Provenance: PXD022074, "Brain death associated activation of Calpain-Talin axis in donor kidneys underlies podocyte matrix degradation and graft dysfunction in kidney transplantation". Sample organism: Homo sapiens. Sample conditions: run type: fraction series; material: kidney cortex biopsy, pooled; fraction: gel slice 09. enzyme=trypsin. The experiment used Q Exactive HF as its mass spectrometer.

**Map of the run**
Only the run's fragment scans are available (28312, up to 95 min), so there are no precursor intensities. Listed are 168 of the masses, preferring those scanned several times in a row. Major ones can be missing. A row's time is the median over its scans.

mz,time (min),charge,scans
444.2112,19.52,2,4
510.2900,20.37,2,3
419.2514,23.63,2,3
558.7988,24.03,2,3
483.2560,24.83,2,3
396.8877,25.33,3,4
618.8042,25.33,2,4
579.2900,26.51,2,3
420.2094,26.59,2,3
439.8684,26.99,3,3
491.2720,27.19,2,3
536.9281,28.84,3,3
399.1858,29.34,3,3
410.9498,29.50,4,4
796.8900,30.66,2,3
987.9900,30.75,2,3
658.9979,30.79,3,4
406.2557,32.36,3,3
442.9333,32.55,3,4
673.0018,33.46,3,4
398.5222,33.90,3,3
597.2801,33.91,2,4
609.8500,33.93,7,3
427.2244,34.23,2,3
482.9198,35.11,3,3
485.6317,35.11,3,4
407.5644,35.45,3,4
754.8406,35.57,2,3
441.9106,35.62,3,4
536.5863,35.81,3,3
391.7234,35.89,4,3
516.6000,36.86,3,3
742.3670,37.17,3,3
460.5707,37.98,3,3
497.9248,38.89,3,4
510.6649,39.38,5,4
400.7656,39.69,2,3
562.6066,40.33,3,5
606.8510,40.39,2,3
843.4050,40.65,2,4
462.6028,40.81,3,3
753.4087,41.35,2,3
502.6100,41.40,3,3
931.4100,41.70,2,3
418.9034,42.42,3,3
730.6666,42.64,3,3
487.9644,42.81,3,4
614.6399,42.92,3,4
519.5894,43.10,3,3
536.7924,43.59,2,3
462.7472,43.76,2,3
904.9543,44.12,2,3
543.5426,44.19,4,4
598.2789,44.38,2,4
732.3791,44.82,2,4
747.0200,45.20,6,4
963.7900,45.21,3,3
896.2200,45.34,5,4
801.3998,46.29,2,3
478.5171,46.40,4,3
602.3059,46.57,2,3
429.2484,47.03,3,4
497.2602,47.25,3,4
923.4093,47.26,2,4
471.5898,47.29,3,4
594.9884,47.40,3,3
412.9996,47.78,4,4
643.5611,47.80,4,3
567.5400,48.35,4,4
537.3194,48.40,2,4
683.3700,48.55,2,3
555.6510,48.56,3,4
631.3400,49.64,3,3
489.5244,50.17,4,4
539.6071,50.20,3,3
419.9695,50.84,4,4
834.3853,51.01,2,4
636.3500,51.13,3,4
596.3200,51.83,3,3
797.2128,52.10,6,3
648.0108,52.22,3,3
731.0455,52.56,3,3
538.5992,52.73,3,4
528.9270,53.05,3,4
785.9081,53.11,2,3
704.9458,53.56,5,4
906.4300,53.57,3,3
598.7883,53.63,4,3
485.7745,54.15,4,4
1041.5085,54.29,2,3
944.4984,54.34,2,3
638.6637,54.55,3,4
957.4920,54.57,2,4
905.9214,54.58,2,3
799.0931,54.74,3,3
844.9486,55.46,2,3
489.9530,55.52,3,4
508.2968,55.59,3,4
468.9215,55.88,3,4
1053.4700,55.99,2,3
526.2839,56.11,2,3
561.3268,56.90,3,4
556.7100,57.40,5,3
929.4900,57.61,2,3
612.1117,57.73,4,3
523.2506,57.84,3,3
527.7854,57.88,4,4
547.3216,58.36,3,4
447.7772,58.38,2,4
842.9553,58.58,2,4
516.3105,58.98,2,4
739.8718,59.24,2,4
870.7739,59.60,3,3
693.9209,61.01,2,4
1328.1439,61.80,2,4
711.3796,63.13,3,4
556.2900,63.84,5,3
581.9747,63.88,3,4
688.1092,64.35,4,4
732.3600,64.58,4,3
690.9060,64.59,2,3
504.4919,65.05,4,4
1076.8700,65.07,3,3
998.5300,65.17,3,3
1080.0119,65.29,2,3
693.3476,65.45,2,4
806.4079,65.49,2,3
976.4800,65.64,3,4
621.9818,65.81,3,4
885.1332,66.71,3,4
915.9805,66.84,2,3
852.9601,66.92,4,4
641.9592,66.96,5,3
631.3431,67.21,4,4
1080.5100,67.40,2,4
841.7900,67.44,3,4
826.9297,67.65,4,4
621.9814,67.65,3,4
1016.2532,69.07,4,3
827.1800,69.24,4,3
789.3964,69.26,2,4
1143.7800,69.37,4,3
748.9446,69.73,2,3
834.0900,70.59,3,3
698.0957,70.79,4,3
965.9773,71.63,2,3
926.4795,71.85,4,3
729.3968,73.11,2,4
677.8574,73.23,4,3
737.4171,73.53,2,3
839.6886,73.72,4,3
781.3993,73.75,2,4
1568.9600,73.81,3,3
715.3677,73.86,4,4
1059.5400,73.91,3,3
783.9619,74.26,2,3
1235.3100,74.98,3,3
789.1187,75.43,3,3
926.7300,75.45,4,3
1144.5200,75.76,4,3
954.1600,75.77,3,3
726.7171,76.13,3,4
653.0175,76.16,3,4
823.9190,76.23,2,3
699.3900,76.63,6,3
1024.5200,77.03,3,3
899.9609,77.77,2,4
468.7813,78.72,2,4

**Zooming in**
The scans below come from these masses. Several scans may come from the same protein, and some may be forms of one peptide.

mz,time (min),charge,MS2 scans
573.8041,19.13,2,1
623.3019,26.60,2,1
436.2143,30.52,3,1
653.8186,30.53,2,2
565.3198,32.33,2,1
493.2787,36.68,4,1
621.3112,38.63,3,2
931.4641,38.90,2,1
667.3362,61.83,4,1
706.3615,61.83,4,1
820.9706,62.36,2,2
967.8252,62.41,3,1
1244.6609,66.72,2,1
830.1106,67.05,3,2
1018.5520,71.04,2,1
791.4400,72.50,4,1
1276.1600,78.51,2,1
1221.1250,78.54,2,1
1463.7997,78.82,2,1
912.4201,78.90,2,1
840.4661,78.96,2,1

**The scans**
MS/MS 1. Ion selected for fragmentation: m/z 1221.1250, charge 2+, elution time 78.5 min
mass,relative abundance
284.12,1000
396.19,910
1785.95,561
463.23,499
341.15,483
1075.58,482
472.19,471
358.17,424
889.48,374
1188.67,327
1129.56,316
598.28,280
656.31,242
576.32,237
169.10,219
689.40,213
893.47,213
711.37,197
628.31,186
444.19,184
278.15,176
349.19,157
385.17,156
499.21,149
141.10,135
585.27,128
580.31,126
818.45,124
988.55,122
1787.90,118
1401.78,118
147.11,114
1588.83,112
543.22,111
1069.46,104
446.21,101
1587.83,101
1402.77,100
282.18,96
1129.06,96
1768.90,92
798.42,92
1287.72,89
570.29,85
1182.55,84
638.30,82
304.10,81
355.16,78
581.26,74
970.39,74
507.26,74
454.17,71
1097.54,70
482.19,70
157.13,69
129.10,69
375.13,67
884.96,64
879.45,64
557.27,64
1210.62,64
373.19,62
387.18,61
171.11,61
Ions assigned: 147.11: y1 +K | 278.15: y2 +M | 349.19: y3 +A | 463.23: y4 +N | 576.32: y5 +I | 689.40: y6 +L | 818.45: y7 +E | 889.48: y8 +A | 988.55: y9 +V | 1075.58: y10 +S | 1188.67: y11 +I | 1401.78: y13 +NV | 1587.83: y15 +GE | 1785.95: y17 +PT | 893.47: y17²⁺ | 1129.06: y22²⁺ | 282.18: b3 +LAP | 656.31: b7 | 129.10: y1-H2O | 446.21: y4-NH3 | 1768.90: y17-NH3 | 884.96: y17-NH3²⁺ | 507.26: b6-H2O | 638.30: b7-H2O | 157.13: a2 | 628.31: a7 | 141.10: AP-CO internal | 169.10: AP internal | 171.11: VA internal | 284.12: PAN(+0.98) internal | 304.10: N(+0.98)GM internal | 341.15: PAN(+0.98)G internal | 355.16: APAN(+0.98) internal | 375.13: AN(+0.98)GM internal | 385.17: PTGE internal | 472.19: PAN(+0.98)GM internal | 499.21: PTGEN internal | 598.28: PTGENV internal | 1588.83: y15 13C
ID: LAPAN(+0.98)GMPTGENVISVAELINAMK - highly likely, 95%

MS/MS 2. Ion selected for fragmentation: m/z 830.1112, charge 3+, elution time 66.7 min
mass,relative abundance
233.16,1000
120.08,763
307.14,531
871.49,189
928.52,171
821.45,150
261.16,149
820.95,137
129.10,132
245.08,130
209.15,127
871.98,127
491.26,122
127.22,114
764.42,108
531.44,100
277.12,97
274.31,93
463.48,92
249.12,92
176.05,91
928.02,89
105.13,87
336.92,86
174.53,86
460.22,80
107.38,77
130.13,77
Ions assigned: 307.14: y2 +C(+57.02)K | 491.26: y4 +AL | 928.52: y8 | 764.42: y13²⁺ | 820.95: y14²⁺ +L | 871.49: y15²⁺ +T | 928.02: y16²⁺ +L | 261.16: b2 +LF | 129.10: y1-H2O | 233.16: a2 | 245.08: ED internal | 120.08: imm. F | 821.45: y14²⁺ 13C
ID: LFEDELTLDNLTRPQLVALC(+57.02)K - highly likely, 90%

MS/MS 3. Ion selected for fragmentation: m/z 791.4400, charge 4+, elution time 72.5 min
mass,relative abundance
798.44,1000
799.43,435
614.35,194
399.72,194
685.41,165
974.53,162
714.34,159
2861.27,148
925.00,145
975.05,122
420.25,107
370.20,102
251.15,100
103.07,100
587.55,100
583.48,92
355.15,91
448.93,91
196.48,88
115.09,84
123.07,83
Ions assigned: 614.35: y5 | 798.44: y7 +PS | 399.72: y7²⁺ | 799.43: y15²⁺ | 251.15: b2 +HL | 685.41: b6 | 420.25: b8²⁺ +GP | 925.00: b17²⁺ | 974.53: b18²⁺ +V | 370.20: b3-H2O
ID: HLHAILGPMLLNRPLDGVTNSLPSPEQLK isolated at M+2 - more likely than not, 65%; alternatively HLHAILGPMLLN(+0.98)RPLDGVTNSLPSPEQLK isolated at M+1 - less likely, 15%; alternatively HLHAILGPMLLNRPLDGVTN(+0.98)SLPSPEQLK isolated at M+1 - less likely, 5%
The 1 Da shift has two readings: isotope or deamidation.

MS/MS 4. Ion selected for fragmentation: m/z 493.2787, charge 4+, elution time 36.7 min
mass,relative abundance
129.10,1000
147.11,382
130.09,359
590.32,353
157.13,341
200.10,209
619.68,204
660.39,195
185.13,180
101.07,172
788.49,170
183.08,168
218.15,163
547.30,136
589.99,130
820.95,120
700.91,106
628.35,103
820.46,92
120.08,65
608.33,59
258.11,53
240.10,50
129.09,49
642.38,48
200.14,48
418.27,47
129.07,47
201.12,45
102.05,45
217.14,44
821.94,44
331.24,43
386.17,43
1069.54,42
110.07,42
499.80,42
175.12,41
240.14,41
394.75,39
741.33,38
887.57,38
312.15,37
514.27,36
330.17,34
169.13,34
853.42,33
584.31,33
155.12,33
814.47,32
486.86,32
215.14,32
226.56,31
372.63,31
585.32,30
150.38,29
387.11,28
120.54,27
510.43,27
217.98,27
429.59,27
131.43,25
Ions assigned: 147.11: y1 +K | 218.15: y2 +A | 331.24: y3 +L | 418.27: y4 +S | 547.30: y5 +E | 660.39: y6 +I | 788.49: y7 +K | 394.75: y7²⁺ | 887.57: y8 +V | 700.91: y12²⁺ | 619.68: y16³⁺ | 185.13: b2 +LA | 129.10: y1-H2O | 130.09: y1-NH3 | 200.14: y2-H2O | 201.12: y2-NH3 | 642.38: y6-H2O | 499.80: y9-NH3²⁺ | 628.35: y11-NH3²⁺ | 820.46: y14-H2O²⁺ | 820.95: y14-NH3²⁺ | 157.13: a2 | 200.10: AQ internal | 240.10: QE-H2O internal | 258.11: QE internal | 312.15: IES-H2O internal | 330.17: IES internal | 101.07: imm. Q | 102.05: imm. E
ID: LAQQEKQEQVKIESLAK - almost certain, 99%

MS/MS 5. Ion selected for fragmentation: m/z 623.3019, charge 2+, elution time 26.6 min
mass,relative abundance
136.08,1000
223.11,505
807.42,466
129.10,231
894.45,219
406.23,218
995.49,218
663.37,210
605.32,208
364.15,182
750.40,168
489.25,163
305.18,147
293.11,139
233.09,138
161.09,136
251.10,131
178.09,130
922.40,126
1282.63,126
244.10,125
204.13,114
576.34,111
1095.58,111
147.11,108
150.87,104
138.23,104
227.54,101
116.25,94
Ions assigned: 147.11: y1 +K | 204.13: y2 +G | 305.18: y3 +T | 406.23: y4 +T | 576.34: y6 +GL | 663.37: y7 +S | 750.40: y8 +S | 807.42: y9 +G | 894.45: y10 +S | 251.10: b2 +YS | 129.10: y1-H2O | 489.25: y11-H2O²⁺ | 233.09: b2-H2O | 223.11: a2 | 136.08: imm. Y
ID: YSTSGSSGLTTGK - almost certain, 99%

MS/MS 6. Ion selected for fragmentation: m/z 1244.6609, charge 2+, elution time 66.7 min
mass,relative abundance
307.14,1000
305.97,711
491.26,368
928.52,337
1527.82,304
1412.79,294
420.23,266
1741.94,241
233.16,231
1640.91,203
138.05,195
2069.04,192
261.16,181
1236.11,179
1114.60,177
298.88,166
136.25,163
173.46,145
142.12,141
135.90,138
Same neutral mass as scan 2, at another charge and at about the same time. Recurring here: scan 2's b2, y2, y4 and y8.
Ions assigned: 307.14: y2 +C(+57.02)K | 420.23: y3 +L | 491.26: y4 +A | 928.52: y8 | 1412.79: y12 | 1527.82: y13 +D | 1640.91: y14 +L | 1741.94: y15 +T | 1114.60: y19²⁺ | 261.16: b2 +LF | 233.16: a2
ID: LFEDELTLDNLTRPQLVALC(+57.02)K - highly likely, 90%

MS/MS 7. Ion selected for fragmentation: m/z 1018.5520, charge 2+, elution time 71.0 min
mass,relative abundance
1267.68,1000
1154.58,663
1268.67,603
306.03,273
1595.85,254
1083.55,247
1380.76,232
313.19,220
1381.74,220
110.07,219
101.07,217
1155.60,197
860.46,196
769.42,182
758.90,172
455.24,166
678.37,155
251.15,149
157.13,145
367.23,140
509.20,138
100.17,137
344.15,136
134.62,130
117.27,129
Ions assigned: 455.24: y3 +HLW | 1083.55: y8 | 1267.68: y10 +IA | 1380.76: y11 +I | 1595.85: y13 +SQ | 313.19: b3 +ALQ | 769.42: b8 | 157.13: a2 | 251.15: HL internal | 101.07: imm. Q | 110.07: imm. H
ID: ALQGASQIIAEIRETHLW - highly likely, 90%

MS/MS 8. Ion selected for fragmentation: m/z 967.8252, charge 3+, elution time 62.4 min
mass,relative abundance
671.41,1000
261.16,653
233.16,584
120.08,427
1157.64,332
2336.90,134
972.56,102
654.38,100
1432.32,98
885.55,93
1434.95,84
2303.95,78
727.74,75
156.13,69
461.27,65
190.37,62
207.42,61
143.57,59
Ions assigned: 461.27: y4 | 671.41: y6 +PL | 885.55: y8 +TI | 972.56: y9 +S | 1157.64: y11 +GQ | 261.16: b2 +FL | 654.38: y6-NH3 | 233.16: a2 | 120.08: imm. F
ID: FLVEDYDASSKNDFIGQSTIPLNSLK - about even, 60%

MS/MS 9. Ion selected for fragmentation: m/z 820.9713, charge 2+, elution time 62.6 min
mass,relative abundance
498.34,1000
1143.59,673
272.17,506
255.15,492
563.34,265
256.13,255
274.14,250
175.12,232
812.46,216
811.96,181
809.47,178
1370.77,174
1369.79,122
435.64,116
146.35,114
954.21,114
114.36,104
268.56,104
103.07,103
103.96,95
Ions assigned: 175.12: y1 +R | 272.17: y2 +P | 498.34: y4 +LL | 563.34: y10²⁺ | 274.14: b3 +SSV | 1143.59: b11 | 255.15: y2-NH3 | 809.47: y7-NH3 | 256.13: b3-H2O | 811.96: p-H2O²⁺ | 812.46: p-NH3²⁺
ID: SSVLESLVGRDLLPR - highly likely, 90%

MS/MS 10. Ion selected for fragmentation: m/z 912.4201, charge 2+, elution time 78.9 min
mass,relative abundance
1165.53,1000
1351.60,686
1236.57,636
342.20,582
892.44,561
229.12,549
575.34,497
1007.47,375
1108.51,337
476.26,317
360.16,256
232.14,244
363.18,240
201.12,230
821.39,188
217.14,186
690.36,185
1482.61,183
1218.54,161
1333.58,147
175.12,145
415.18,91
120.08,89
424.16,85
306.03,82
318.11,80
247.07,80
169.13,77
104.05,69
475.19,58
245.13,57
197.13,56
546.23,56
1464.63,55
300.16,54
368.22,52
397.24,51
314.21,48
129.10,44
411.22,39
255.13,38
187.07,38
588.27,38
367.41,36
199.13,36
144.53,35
Ions assigned: 175.12: y1 +R | 232.14: y2 +G | 363.18: y3 +M | 476.26: y4 +L | 575.34: y5 +V | 690.36: y6 +D | 892.44: y8 +AM | 1007.47: y9 +D | 1108.51: y10 +T | 1165.53: y11 +G | 1236.57: y12 +A | 1351.60: y13 +D | 229.12: b2 +LD | 342.20: b3 +L | 588.27: b5 +MD | 1333.58: y13-H2O | 1464.63: y14-H2O | 201.12: a2 | 314.21: a3 | 187.07: DA internal | 217.14: LM-CO internal | 245.13: LM internal | 247.07: MD internal | 318.11: MDA internal | 360.16: DLM internal | 104.05: imm. M
ID: LDLMDAGTDAMDVLMGR - almost certain, 99%

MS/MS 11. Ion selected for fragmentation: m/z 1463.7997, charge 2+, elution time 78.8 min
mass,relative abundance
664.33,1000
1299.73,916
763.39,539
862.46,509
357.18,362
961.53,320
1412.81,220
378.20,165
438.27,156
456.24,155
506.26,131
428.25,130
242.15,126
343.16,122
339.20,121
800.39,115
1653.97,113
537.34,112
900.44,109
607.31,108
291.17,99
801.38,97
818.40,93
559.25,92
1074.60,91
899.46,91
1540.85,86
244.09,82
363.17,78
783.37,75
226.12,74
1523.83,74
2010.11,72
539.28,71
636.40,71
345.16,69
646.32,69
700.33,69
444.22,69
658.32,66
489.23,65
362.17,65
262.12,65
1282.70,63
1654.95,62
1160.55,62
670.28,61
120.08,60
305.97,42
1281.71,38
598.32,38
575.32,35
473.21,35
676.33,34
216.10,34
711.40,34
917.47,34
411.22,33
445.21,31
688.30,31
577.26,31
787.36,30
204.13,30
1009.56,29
Ions assigned: 204.13: y2 +GK | 291.17: y3 +S | 378.20: y4 +S | 506.26: y5 +Q | 607.31: y6 +T | 664.33: y7 +G | 763.39: y8 +V | 862.46: y9 +V | 961.53: y10 +V | 1299.73: y13 +PQI | 1412.81: y14 +L | 1653.97: y16 +IQ | 2010.11: y20 | 242.15: b2 +LQ | 357.18: b3 +D | 456.24: b4 +V | 818.40: b7 +FNT | 917.47: b8 +V | 1160.55: b11 +GAD | 489.23: y5-NH3 | 646.32: y7-H2O | 1281.71: y13-H2O | 1282.70: y13-NH3 | 1523.83: y15-NH3 | 700.33: b6-NH3 | 800.39: b7-H2O | 801.38: b7-NH3 | 899.46: b8-H2O | 900.44: b8-NH3 | 428.25: a4 | 216.10: NT internal | 226.12: PQ internal | 244.09: QD internal | 262.12: FN internal | 339.20: QLP internal | 343.16: QDV internal | 345.16: FNT-H2O internal | 362.17: DVF internal | 363.17: FNT internal | 438.27: PQIV internal | 636.40: PQIVVV internal | 120.08: imm. F
ID: LQDVFNTVGADIIQLPQIVVVGTQSSGK - almost certain, 99%

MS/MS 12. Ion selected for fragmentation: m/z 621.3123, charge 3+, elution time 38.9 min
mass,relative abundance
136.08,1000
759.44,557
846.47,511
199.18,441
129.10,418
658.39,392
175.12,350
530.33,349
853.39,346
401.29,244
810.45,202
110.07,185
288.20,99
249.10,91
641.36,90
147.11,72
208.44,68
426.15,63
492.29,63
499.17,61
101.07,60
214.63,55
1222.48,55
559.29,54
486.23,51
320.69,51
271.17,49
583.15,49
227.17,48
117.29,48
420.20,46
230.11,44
Ions assigned: 175.12: y1 +R | 288.20: y2 +L | 401.29: y3 +L | 530.33: y4 +E | 658.39: y5 +Q | 759.44: y6 +T | 846.47: y7 +S | 227.17: b2 +II | 492.29: b4 +QH | 853.39: b7 +C(+57.02)SN | 271.17: y2-NH3 | 641.36: y5-NH3 | 320.69: y5-H2O²⁺ | 199.18: a2 | 230.11: TQ internal | 426.15: QHC(+57.02) internal | 499.17: HC(+57.02)SN internal | 101.07: imm. Q | 110.07: imm. H | 136.08: imm. Y
ID: IIQHC(+57.02)SNYSTQELLR - almost certain, 99%

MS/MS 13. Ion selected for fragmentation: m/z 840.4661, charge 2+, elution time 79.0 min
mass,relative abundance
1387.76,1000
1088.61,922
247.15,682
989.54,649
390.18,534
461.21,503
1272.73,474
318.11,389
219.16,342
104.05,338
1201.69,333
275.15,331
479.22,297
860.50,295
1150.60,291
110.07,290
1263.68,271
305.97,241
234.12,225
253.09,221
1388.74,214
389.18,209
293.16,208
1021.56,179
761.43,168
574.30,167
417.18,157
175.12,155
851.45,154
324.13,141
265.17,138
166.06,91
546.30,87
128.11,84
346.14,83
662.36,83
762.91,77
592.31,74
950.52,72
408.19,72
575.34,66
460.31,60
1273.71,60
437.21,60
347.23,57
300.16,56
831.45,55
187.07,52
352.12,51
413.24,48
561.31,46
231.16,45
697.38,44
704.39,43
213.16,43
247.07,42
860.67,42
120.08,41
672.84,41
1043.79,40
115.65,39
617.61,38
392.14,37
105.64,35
Ions assigned: 175.12: y1 +R | 561.31: y4 +C(+57.02)LL | 662.36: y5 +T | 761.43: y6 +V | 860.50: y7 +V | 989.54: y8 +E | 1088.61: y9 +V | 1201.69: y10 +I | 1272.73: y11 +A | 1387.76: y12 +D | 762.91: y13²⁺ +H | 293.16: b2 +(+42.01)-LH | 408.19: b3 +D | 479.22: b4 +A | 592.31: b5 +I | 275.15: b2-H2O | 390.18: b3-H2O | 461.21: b4-H2O | 574.30: b5-H2O | 128.11: a1 | 265.17: a2 | 831.45: p-H2O²⁺ | 187.07: DA internal | 213.16: IV internal | 253.09: HD internal | 300.16: DAI internal | 324.13: HDA internal | 413.24: AIVE internal | 437.21: HDAI internal | 110.07: imm. H
ID: (+42.01)-LHDAIVEVVTC(+57.02)LLR - more likely than not, 80%

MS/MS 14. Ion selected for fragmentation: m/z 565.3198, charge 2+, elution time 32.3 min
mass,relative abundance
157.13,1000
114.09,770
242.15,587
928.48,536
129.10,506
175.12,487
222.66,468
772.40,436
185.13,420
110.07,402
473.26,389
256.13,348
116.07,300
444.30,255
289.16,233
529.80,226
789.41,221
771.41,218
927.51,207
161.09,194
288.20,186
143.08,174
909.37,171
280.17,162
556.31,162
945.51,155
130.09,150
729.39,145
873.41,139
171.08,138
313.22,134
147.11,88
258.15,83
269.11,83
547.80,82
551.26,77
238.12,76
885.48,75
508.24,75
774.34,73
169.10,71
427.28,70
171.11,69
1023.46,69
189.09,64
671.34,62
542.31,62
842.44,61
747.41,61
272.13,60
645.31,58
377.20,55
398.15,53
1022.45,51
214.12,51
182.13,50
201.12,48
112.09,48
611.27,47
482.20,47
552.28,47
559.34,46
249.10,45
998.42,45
Ions assigned: 175.12: y1 +R | 288.20: y2 +L | 444.30: y3 +R | 559.34: y4 +D | 789.41: y6 +TE | 945.51: y8 +GV | 473.26: y8²⁺ | 529.80: y9²⁺ +L | 185.13: b2 +AL | 242.15: b3 +G | 842.44: b8 | 427.28: y3-NH3 | 542.31: y4-NH3 | 671.34: y5-NH3 | 771.41: y6-H2O | 772.40: y6-NH3 | 928.48: y8-NH3 | 157.13: a2 | 556.31: p-H2O²⁺ | 171.11: LG internal | 201.12: VT internal | 258.15: GVT internal | 272.13: DR internal | 112.09: imm. R-NH3
ID: ALGVTEDRLR - almost certain, 99%

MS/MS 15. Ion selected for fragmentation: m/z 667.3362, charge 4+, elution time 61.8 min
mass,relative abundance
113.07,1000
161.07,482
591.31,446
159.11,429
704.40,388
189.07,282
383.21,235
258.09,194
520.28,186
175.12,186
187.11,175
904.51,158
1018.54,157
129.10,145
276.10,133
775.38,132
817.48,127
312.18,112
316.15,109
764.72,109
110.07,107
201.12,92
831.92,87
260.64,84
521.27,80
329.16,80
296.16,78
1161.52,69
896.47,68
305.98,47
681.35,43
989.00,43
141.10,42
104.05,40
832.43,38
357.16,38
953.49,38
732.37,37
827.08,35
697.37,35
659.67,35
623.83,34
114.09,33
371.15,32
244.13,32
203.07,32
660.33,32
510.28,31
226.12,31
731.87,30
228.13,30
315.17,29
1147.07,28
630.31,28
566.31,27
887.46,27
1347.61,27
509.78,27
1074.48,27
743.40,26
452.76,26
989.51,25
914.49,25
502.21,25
Ions assigned: 175.12: y1 +R | 312.18: y2 +H | 383.21: y3 +A | 520.28: y4 +H | 260.64: y4²⁺ | 591.31: y5 +A | 296.16: y5²⁺ | 704.40: y6 +I | 817.48: y7 +L | 904.51: y8 +S | 452.76: y8²⁺ | 1018.54: y9 +N | 509.78: y9²⁺ | 623.83: y11²⁺ +DL | 681.35: y12²⁺ +D | 731.87: y13²⁺ +T | 775.38: y14²⁺ +S | 831.92: y15²⁺ +L | 953.49: y17²⁺ +DK | 989.00: y18²⁺ +A | 659.67: y18³⁺ | 697.37: y19³⁺ +L | 764.72: y21³⁺ +SD | 189.07: b2 +GM | 276.10: b3 +S | 887.46: y16-NH3²⁺ | 258.09: b3-H2O | 357.16: b4-H2O | 161.07: a2 | 159.11: SV-CO internal | 187.11: SV internal | 201.12: LS internal | 203.07: SD internal | 228.13: LN internal | 244.13: DK internal | 315.17: ADK internal | 316.15: SDL internal | 104.05: imm. M | 110.07: imm. H | 510.28: y9²⁺ 13C | 732.37: y13²⁺ 13C
ID: GMSVSDLADKLSTDDLNSLIAHAHR - almost certain, 99%

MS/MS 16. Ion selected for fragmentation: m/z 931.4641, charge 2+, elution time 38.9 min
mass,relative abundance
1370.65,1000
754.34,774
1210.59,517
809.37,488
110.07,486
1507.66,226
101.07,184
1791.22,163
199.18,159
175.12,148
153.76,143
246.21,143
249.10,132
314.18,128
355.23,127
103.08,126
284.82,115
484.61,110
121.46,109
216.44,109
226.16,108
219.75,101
Ions assigned: 175.12: y1 +R | 1210.59: y10 | 1370.65: y11 +C(+57.02) | 754.34: y12²⁺ +H | 355.23: b3 +IIQ | 809.37: y13-H2O²⁺ | 199.18: a2 | 101.07: imm. Q | 110.07: imm. H
ID: IIQHC(+57.02)SNYSTQELLR - highly likely, 90%

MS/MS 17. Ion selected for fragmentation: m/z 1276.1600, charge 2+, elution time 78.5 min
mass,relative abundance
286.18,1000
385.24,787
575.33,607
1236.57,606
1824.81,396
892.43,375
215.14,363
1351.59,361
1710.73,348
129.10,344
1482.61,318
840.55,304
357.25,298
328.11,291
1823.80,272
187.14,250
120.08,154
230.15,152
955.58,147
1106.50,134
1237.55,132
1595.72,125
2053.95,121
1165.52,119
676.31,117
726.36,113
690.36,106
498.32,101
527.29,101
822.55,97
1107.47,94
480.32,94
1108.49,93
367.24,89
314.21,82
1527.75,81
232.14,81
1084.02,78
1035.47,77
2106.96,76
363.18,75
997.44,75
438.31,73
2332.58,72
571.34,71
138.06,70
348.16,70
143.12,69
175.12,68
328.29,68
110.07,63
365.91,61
Ions assigned: 175.12: y1 +R | 232.14: y2 +G | 363.18: y3 +M | 575.33: y5 +VL | 690.36: y6 +D | 892.43: y8 +AM | 1108.49: y10 +TD | 1165.52: y11 +G | 1236.57: y12 +A | 1351.59: y13 +D | 676.31: y13²⁺ | 1482.61: y14 +M | 1595.72: y15 +L | 1710.73: y16 +D | 1823.80: y17 +L | 215.14: b2 +TL | 286.18: b3 +A | 385.24: b4 +V | 498.32: b5 +I | 840.55: b8 +TKL | 955.58: b9 +D | 367.24: b4-H2O | 480.32: b5-H2O | 822.55: b8-H2O | 187.14: a2 | 357.25: a4 | 230.15: TK internal | 1824.81: y17 13C
ID: TLAVITKLDLMDAGTDAMDVLMGR isolated at M+1 - almost certain, 99%

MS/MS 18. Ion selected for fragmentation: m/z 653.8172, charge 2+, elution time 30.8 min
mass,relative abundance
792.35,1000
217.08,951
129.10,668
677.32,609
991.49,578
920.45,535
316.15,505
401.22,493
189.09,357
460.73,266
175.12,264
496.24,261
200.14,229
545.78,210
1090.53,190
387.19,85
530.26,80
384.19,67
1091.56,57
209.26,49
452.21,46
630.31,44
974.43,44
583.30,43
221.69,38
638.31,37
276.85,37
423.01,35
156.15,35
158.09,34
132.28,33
Ions assigned: 175.12: y1 +R | 401.22: y3 +PE | 530.26: y4 +E | 677.32: y5 +F | 792.35: y6 +D | 920.45: y7 +K | 460.73: y7²⁺ | 991.49: y8 +A | 496.24: y8²⁺ | 545.78: y9²⁺ +V | 217.08: b2 +SE | 316.15: b3 +V | 387.19: b4 +A | 630.31: b6 +KD | 158.09: y1-NH3 | 384.19: y3-NH3 | 452.21: y7-NH3²⁺ | 189.09: a2 | 200.14: AK internal
ID: SEVAKDFEPER - almost certain, 99%

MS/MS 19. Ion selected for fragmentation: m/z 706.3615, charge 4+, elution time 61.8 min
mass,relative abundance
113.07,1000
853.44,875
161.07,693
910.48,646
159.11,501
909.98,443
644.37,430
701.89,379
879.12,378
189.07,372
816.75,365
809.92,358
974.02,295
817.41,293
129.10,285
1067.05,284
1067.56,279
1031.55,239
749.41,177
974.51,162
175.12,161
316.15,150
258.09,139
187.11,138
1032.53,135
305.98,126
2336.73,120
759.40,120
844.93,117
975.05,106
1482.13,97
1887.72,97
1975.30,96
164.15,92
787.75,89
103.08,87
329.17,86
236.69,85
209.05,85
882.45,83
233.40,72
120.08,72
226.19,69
Relative to scan 15, this peptide measures about 156.10 Da heavier. The peaks in common include that scan's b2 and y1. Shifted by that mass, divided by the ion's charge: scan 15's y11²⁺ to 701.89 (y12²⁺ here), y12²⁺ to 759.40 (y13²⁺ here), y13²⁺ to 809.92 (y14²⁺ here), y14²⁺ to 853.44 (y15²⁺ here), y15²⁺ to 909.98 (y16²⁺ here).
Ions assigned: 175.12: y1 +R | 644.37: y11²⁺ | 701.89: y12²⁺ +D | 759.40: y13²⁺ +D | 809.92: y14²⁺ +T | 853.44: y15²⁺ +S | 909.98: y16²⁺ +L | 974.02: y17²⁺ +K | 1031.55: y18²⁺ +D | 1067.05: y19²⁺ +A | 749.41: y20³⁺ +L | 787.75: y21³⁺ +D | 816.75: y22³⁺ +S | 189.07: b2 +GM | 844.93: y15-NH3²⁺ | 258.09: b3-H2O | 161.07: a2 | 159.11: SV-CO internal | 187.11: SV internal | 316.15: SDL internal | 910.48: y16²⁺ 13C
ID: GMSVSDLADKLSTDDLNSLIAHAHRR - almost certain, 99%

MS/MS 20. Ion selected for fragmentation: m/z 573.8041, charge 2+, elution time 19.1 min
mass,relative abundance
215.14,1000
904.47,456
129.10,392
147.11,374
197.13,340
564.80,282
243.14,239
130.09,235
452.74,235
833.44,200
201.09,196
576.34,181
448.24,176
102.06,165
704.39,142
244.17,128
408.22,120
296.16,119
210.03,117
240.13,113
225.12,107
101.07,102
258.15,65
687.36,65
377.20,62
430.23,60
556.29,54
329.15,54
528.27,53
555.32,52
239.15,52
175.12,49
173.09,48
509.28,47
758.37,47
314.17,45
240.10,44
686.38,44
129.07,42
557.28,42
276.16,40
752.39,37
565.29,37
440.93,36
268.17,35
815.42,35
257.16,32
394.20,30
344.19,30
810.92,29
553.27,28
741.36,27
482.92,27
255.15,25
Ions assigned: 147.11: y1 +K | 276.16: y2 +E | 377.20: y3 +T | 448.24: y4 +A | 576.34: y5 +K | 704.39: y6 +Q | 833.44: y7 +E | 904.47: y8 +A | 452.74: y8²⁺ | 509.28: y9²⁺ +L | 243.14: b2 +EL | 314.17: b3 +A | 129.10: y1-H2O | 130.09: y1-NH3 | 258.15: y2-H2O | 430.23: y4-H2O | 686.38: y6-H2O | 687.36: y6-NH3 | 344.19: y6-NH3²⁺ | 815.42: y7-H2O | 408.22: y7-H2O²⁺ | 225.12: b2-H2O | 296.16: b3-H2O | 553.27: b5-H2O | 752.39: b7-H2O | 102.06: a1 | 215.14: a2 | 564.80: p-H2O²⁺ | 565.29: p-NH3²⁺ | 173.09: AT internal | 201.09: AE internal | 257.16: QK internal | 329.15: AEQ internal | 101.07: imm. Q
ID: ELAEQKATEK - almost certain, 99%

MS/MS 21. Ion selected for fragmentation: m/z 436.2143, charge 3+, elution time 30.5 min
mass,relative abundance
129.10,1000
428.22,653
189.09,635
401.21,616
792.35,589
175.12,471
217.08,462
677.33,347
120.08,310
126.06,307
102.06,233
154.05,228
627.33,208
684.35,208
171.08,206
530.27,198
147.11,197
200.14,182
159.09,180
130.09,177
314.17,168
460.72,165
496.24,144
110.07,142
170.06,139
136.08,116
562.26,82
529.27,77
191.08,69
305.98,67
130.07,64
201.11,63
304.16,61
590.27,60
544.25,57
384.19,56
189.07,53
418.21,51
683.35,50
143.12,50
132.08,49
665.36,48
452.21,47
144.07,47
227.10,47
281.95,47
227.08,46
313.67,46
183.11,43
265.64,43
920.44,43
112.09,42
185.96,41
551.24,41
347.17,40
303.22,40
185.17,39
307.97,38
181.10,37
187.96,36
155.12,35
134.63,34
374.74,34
Same neutral mass as scan 18, at another charge and at about the same time. Recurring here: that scan's y1, y3, y4, y5, y6, y7, y7²⁺ and y8²⁺.
Ions assigned: 175.12: y1 +R | 304.16: y2 +E | 401.21: y3 +P | 201.11: y3²⁺ | 530.27: y4 +E | 677.33: y5 +F | 792.35: y6 +D | 920.44: y7 +K | 460.72: y7²⁺ | 496.24: y8²⁺ +A | 217.08: b2 +SE | 384.19: y3-NH3 | 452.21: y7-NH3²⁺ | 189.09: a2 | 200.14: AK internal | 227.10: EP internal | 102.06: imm. E | 112.09: imm. R-NH3 | 120.08: imm. F
ID: SEVAKDFEPER - almost certain, 99%

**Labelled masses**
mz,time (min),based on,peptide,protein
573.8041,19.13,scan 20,ELAEQKATEK,IMMT
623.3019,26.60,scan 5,YSTSGSSGLTTGK,IMMT
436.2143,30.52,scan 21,SEVAKDFEPER,LETM1
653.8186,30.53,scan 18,SEVAKDFEPER,LETM1
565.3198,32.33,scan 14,ALGVTEDRLR,LETM1
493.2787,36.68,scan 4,LAQQEKQEQVKIESLAK,IMMT
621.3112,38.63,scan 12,IIQHC(+57.02)SNYSTQELLR,DNM1L
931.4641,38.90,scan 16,IIQHC(+57.02)SNYSTQELLR,DNM1L
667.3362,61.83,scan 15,GMSVSDLADKLSTDDLNSLIAHAHR,IMMT
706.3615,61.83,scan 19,GMSVSDLADKLSTDDLNSLIAHAHRR,IMMT
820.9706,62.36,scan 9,SSVLESLVGRDLLPR,DNM1L
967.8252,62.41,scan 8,FLVEDYDASSKNDFIGQSTIPLNSLK (uncertain),"PLCD1, if the peptide is right"
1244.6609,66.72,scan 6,LFEDELTLDNLTRPQLVALC(+57.02)K,LETM1
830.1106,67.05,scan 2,LFEDELTLDNLTRPQLVALC(+57.02)K,LETM1
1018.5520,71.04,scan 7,ALQGASQIIAEIRETHLW,DNM1L
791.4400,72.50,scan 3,HLHAILGPMLLNRPLDGVTNSLPSPEQLK isolated at M+2 (uncertain),PLCD1
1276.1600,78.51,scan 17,TLAVITKLDLMDAGTDAMDVLMGR isolated at M+1,DNM1L
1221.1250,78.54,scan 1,LAPAN(+0.98)GMPTGENVISVAELINAMK,LETM1
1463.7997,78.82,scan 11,LQDVFNTVGADIIQLPQIVVVGTQSSGK,DNM1L
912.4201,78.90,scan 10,LDLMDAGTDAMDVLMGR,DNM1L
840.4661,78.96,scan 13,(+42.01)-LHDAIVEVVTC(+57.02)LLR (uncertain),"DNM1L, if the peptide is right"

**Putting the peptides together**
- Scans 1, 2, 6, 14, 18 and 21: 4 peptides of Mitochondrial proton/calcium exchanger protein (LETM1, O95202). These scans cover residues 311-331, 386-395, 489-499 and 635-658 of its 739 residues.
- Scans 4, 5, 15, 19 and 20: 5 peptides of MICOS complex subunit MIC60 (IMMT, Q16891). These scans cover residues 33-45, 206-222, 386-411 and 418-427 of its 758 residues.
- Scans 7, 9, 10, 11, 12, 16 and 17: 6 peptides of Dynamin-1-like protein (DNM1L, O00429). These scans cover residues 11-53, 210-233, 442-456 and 719-736 of its 736 residues. Scan 13 may belong here too.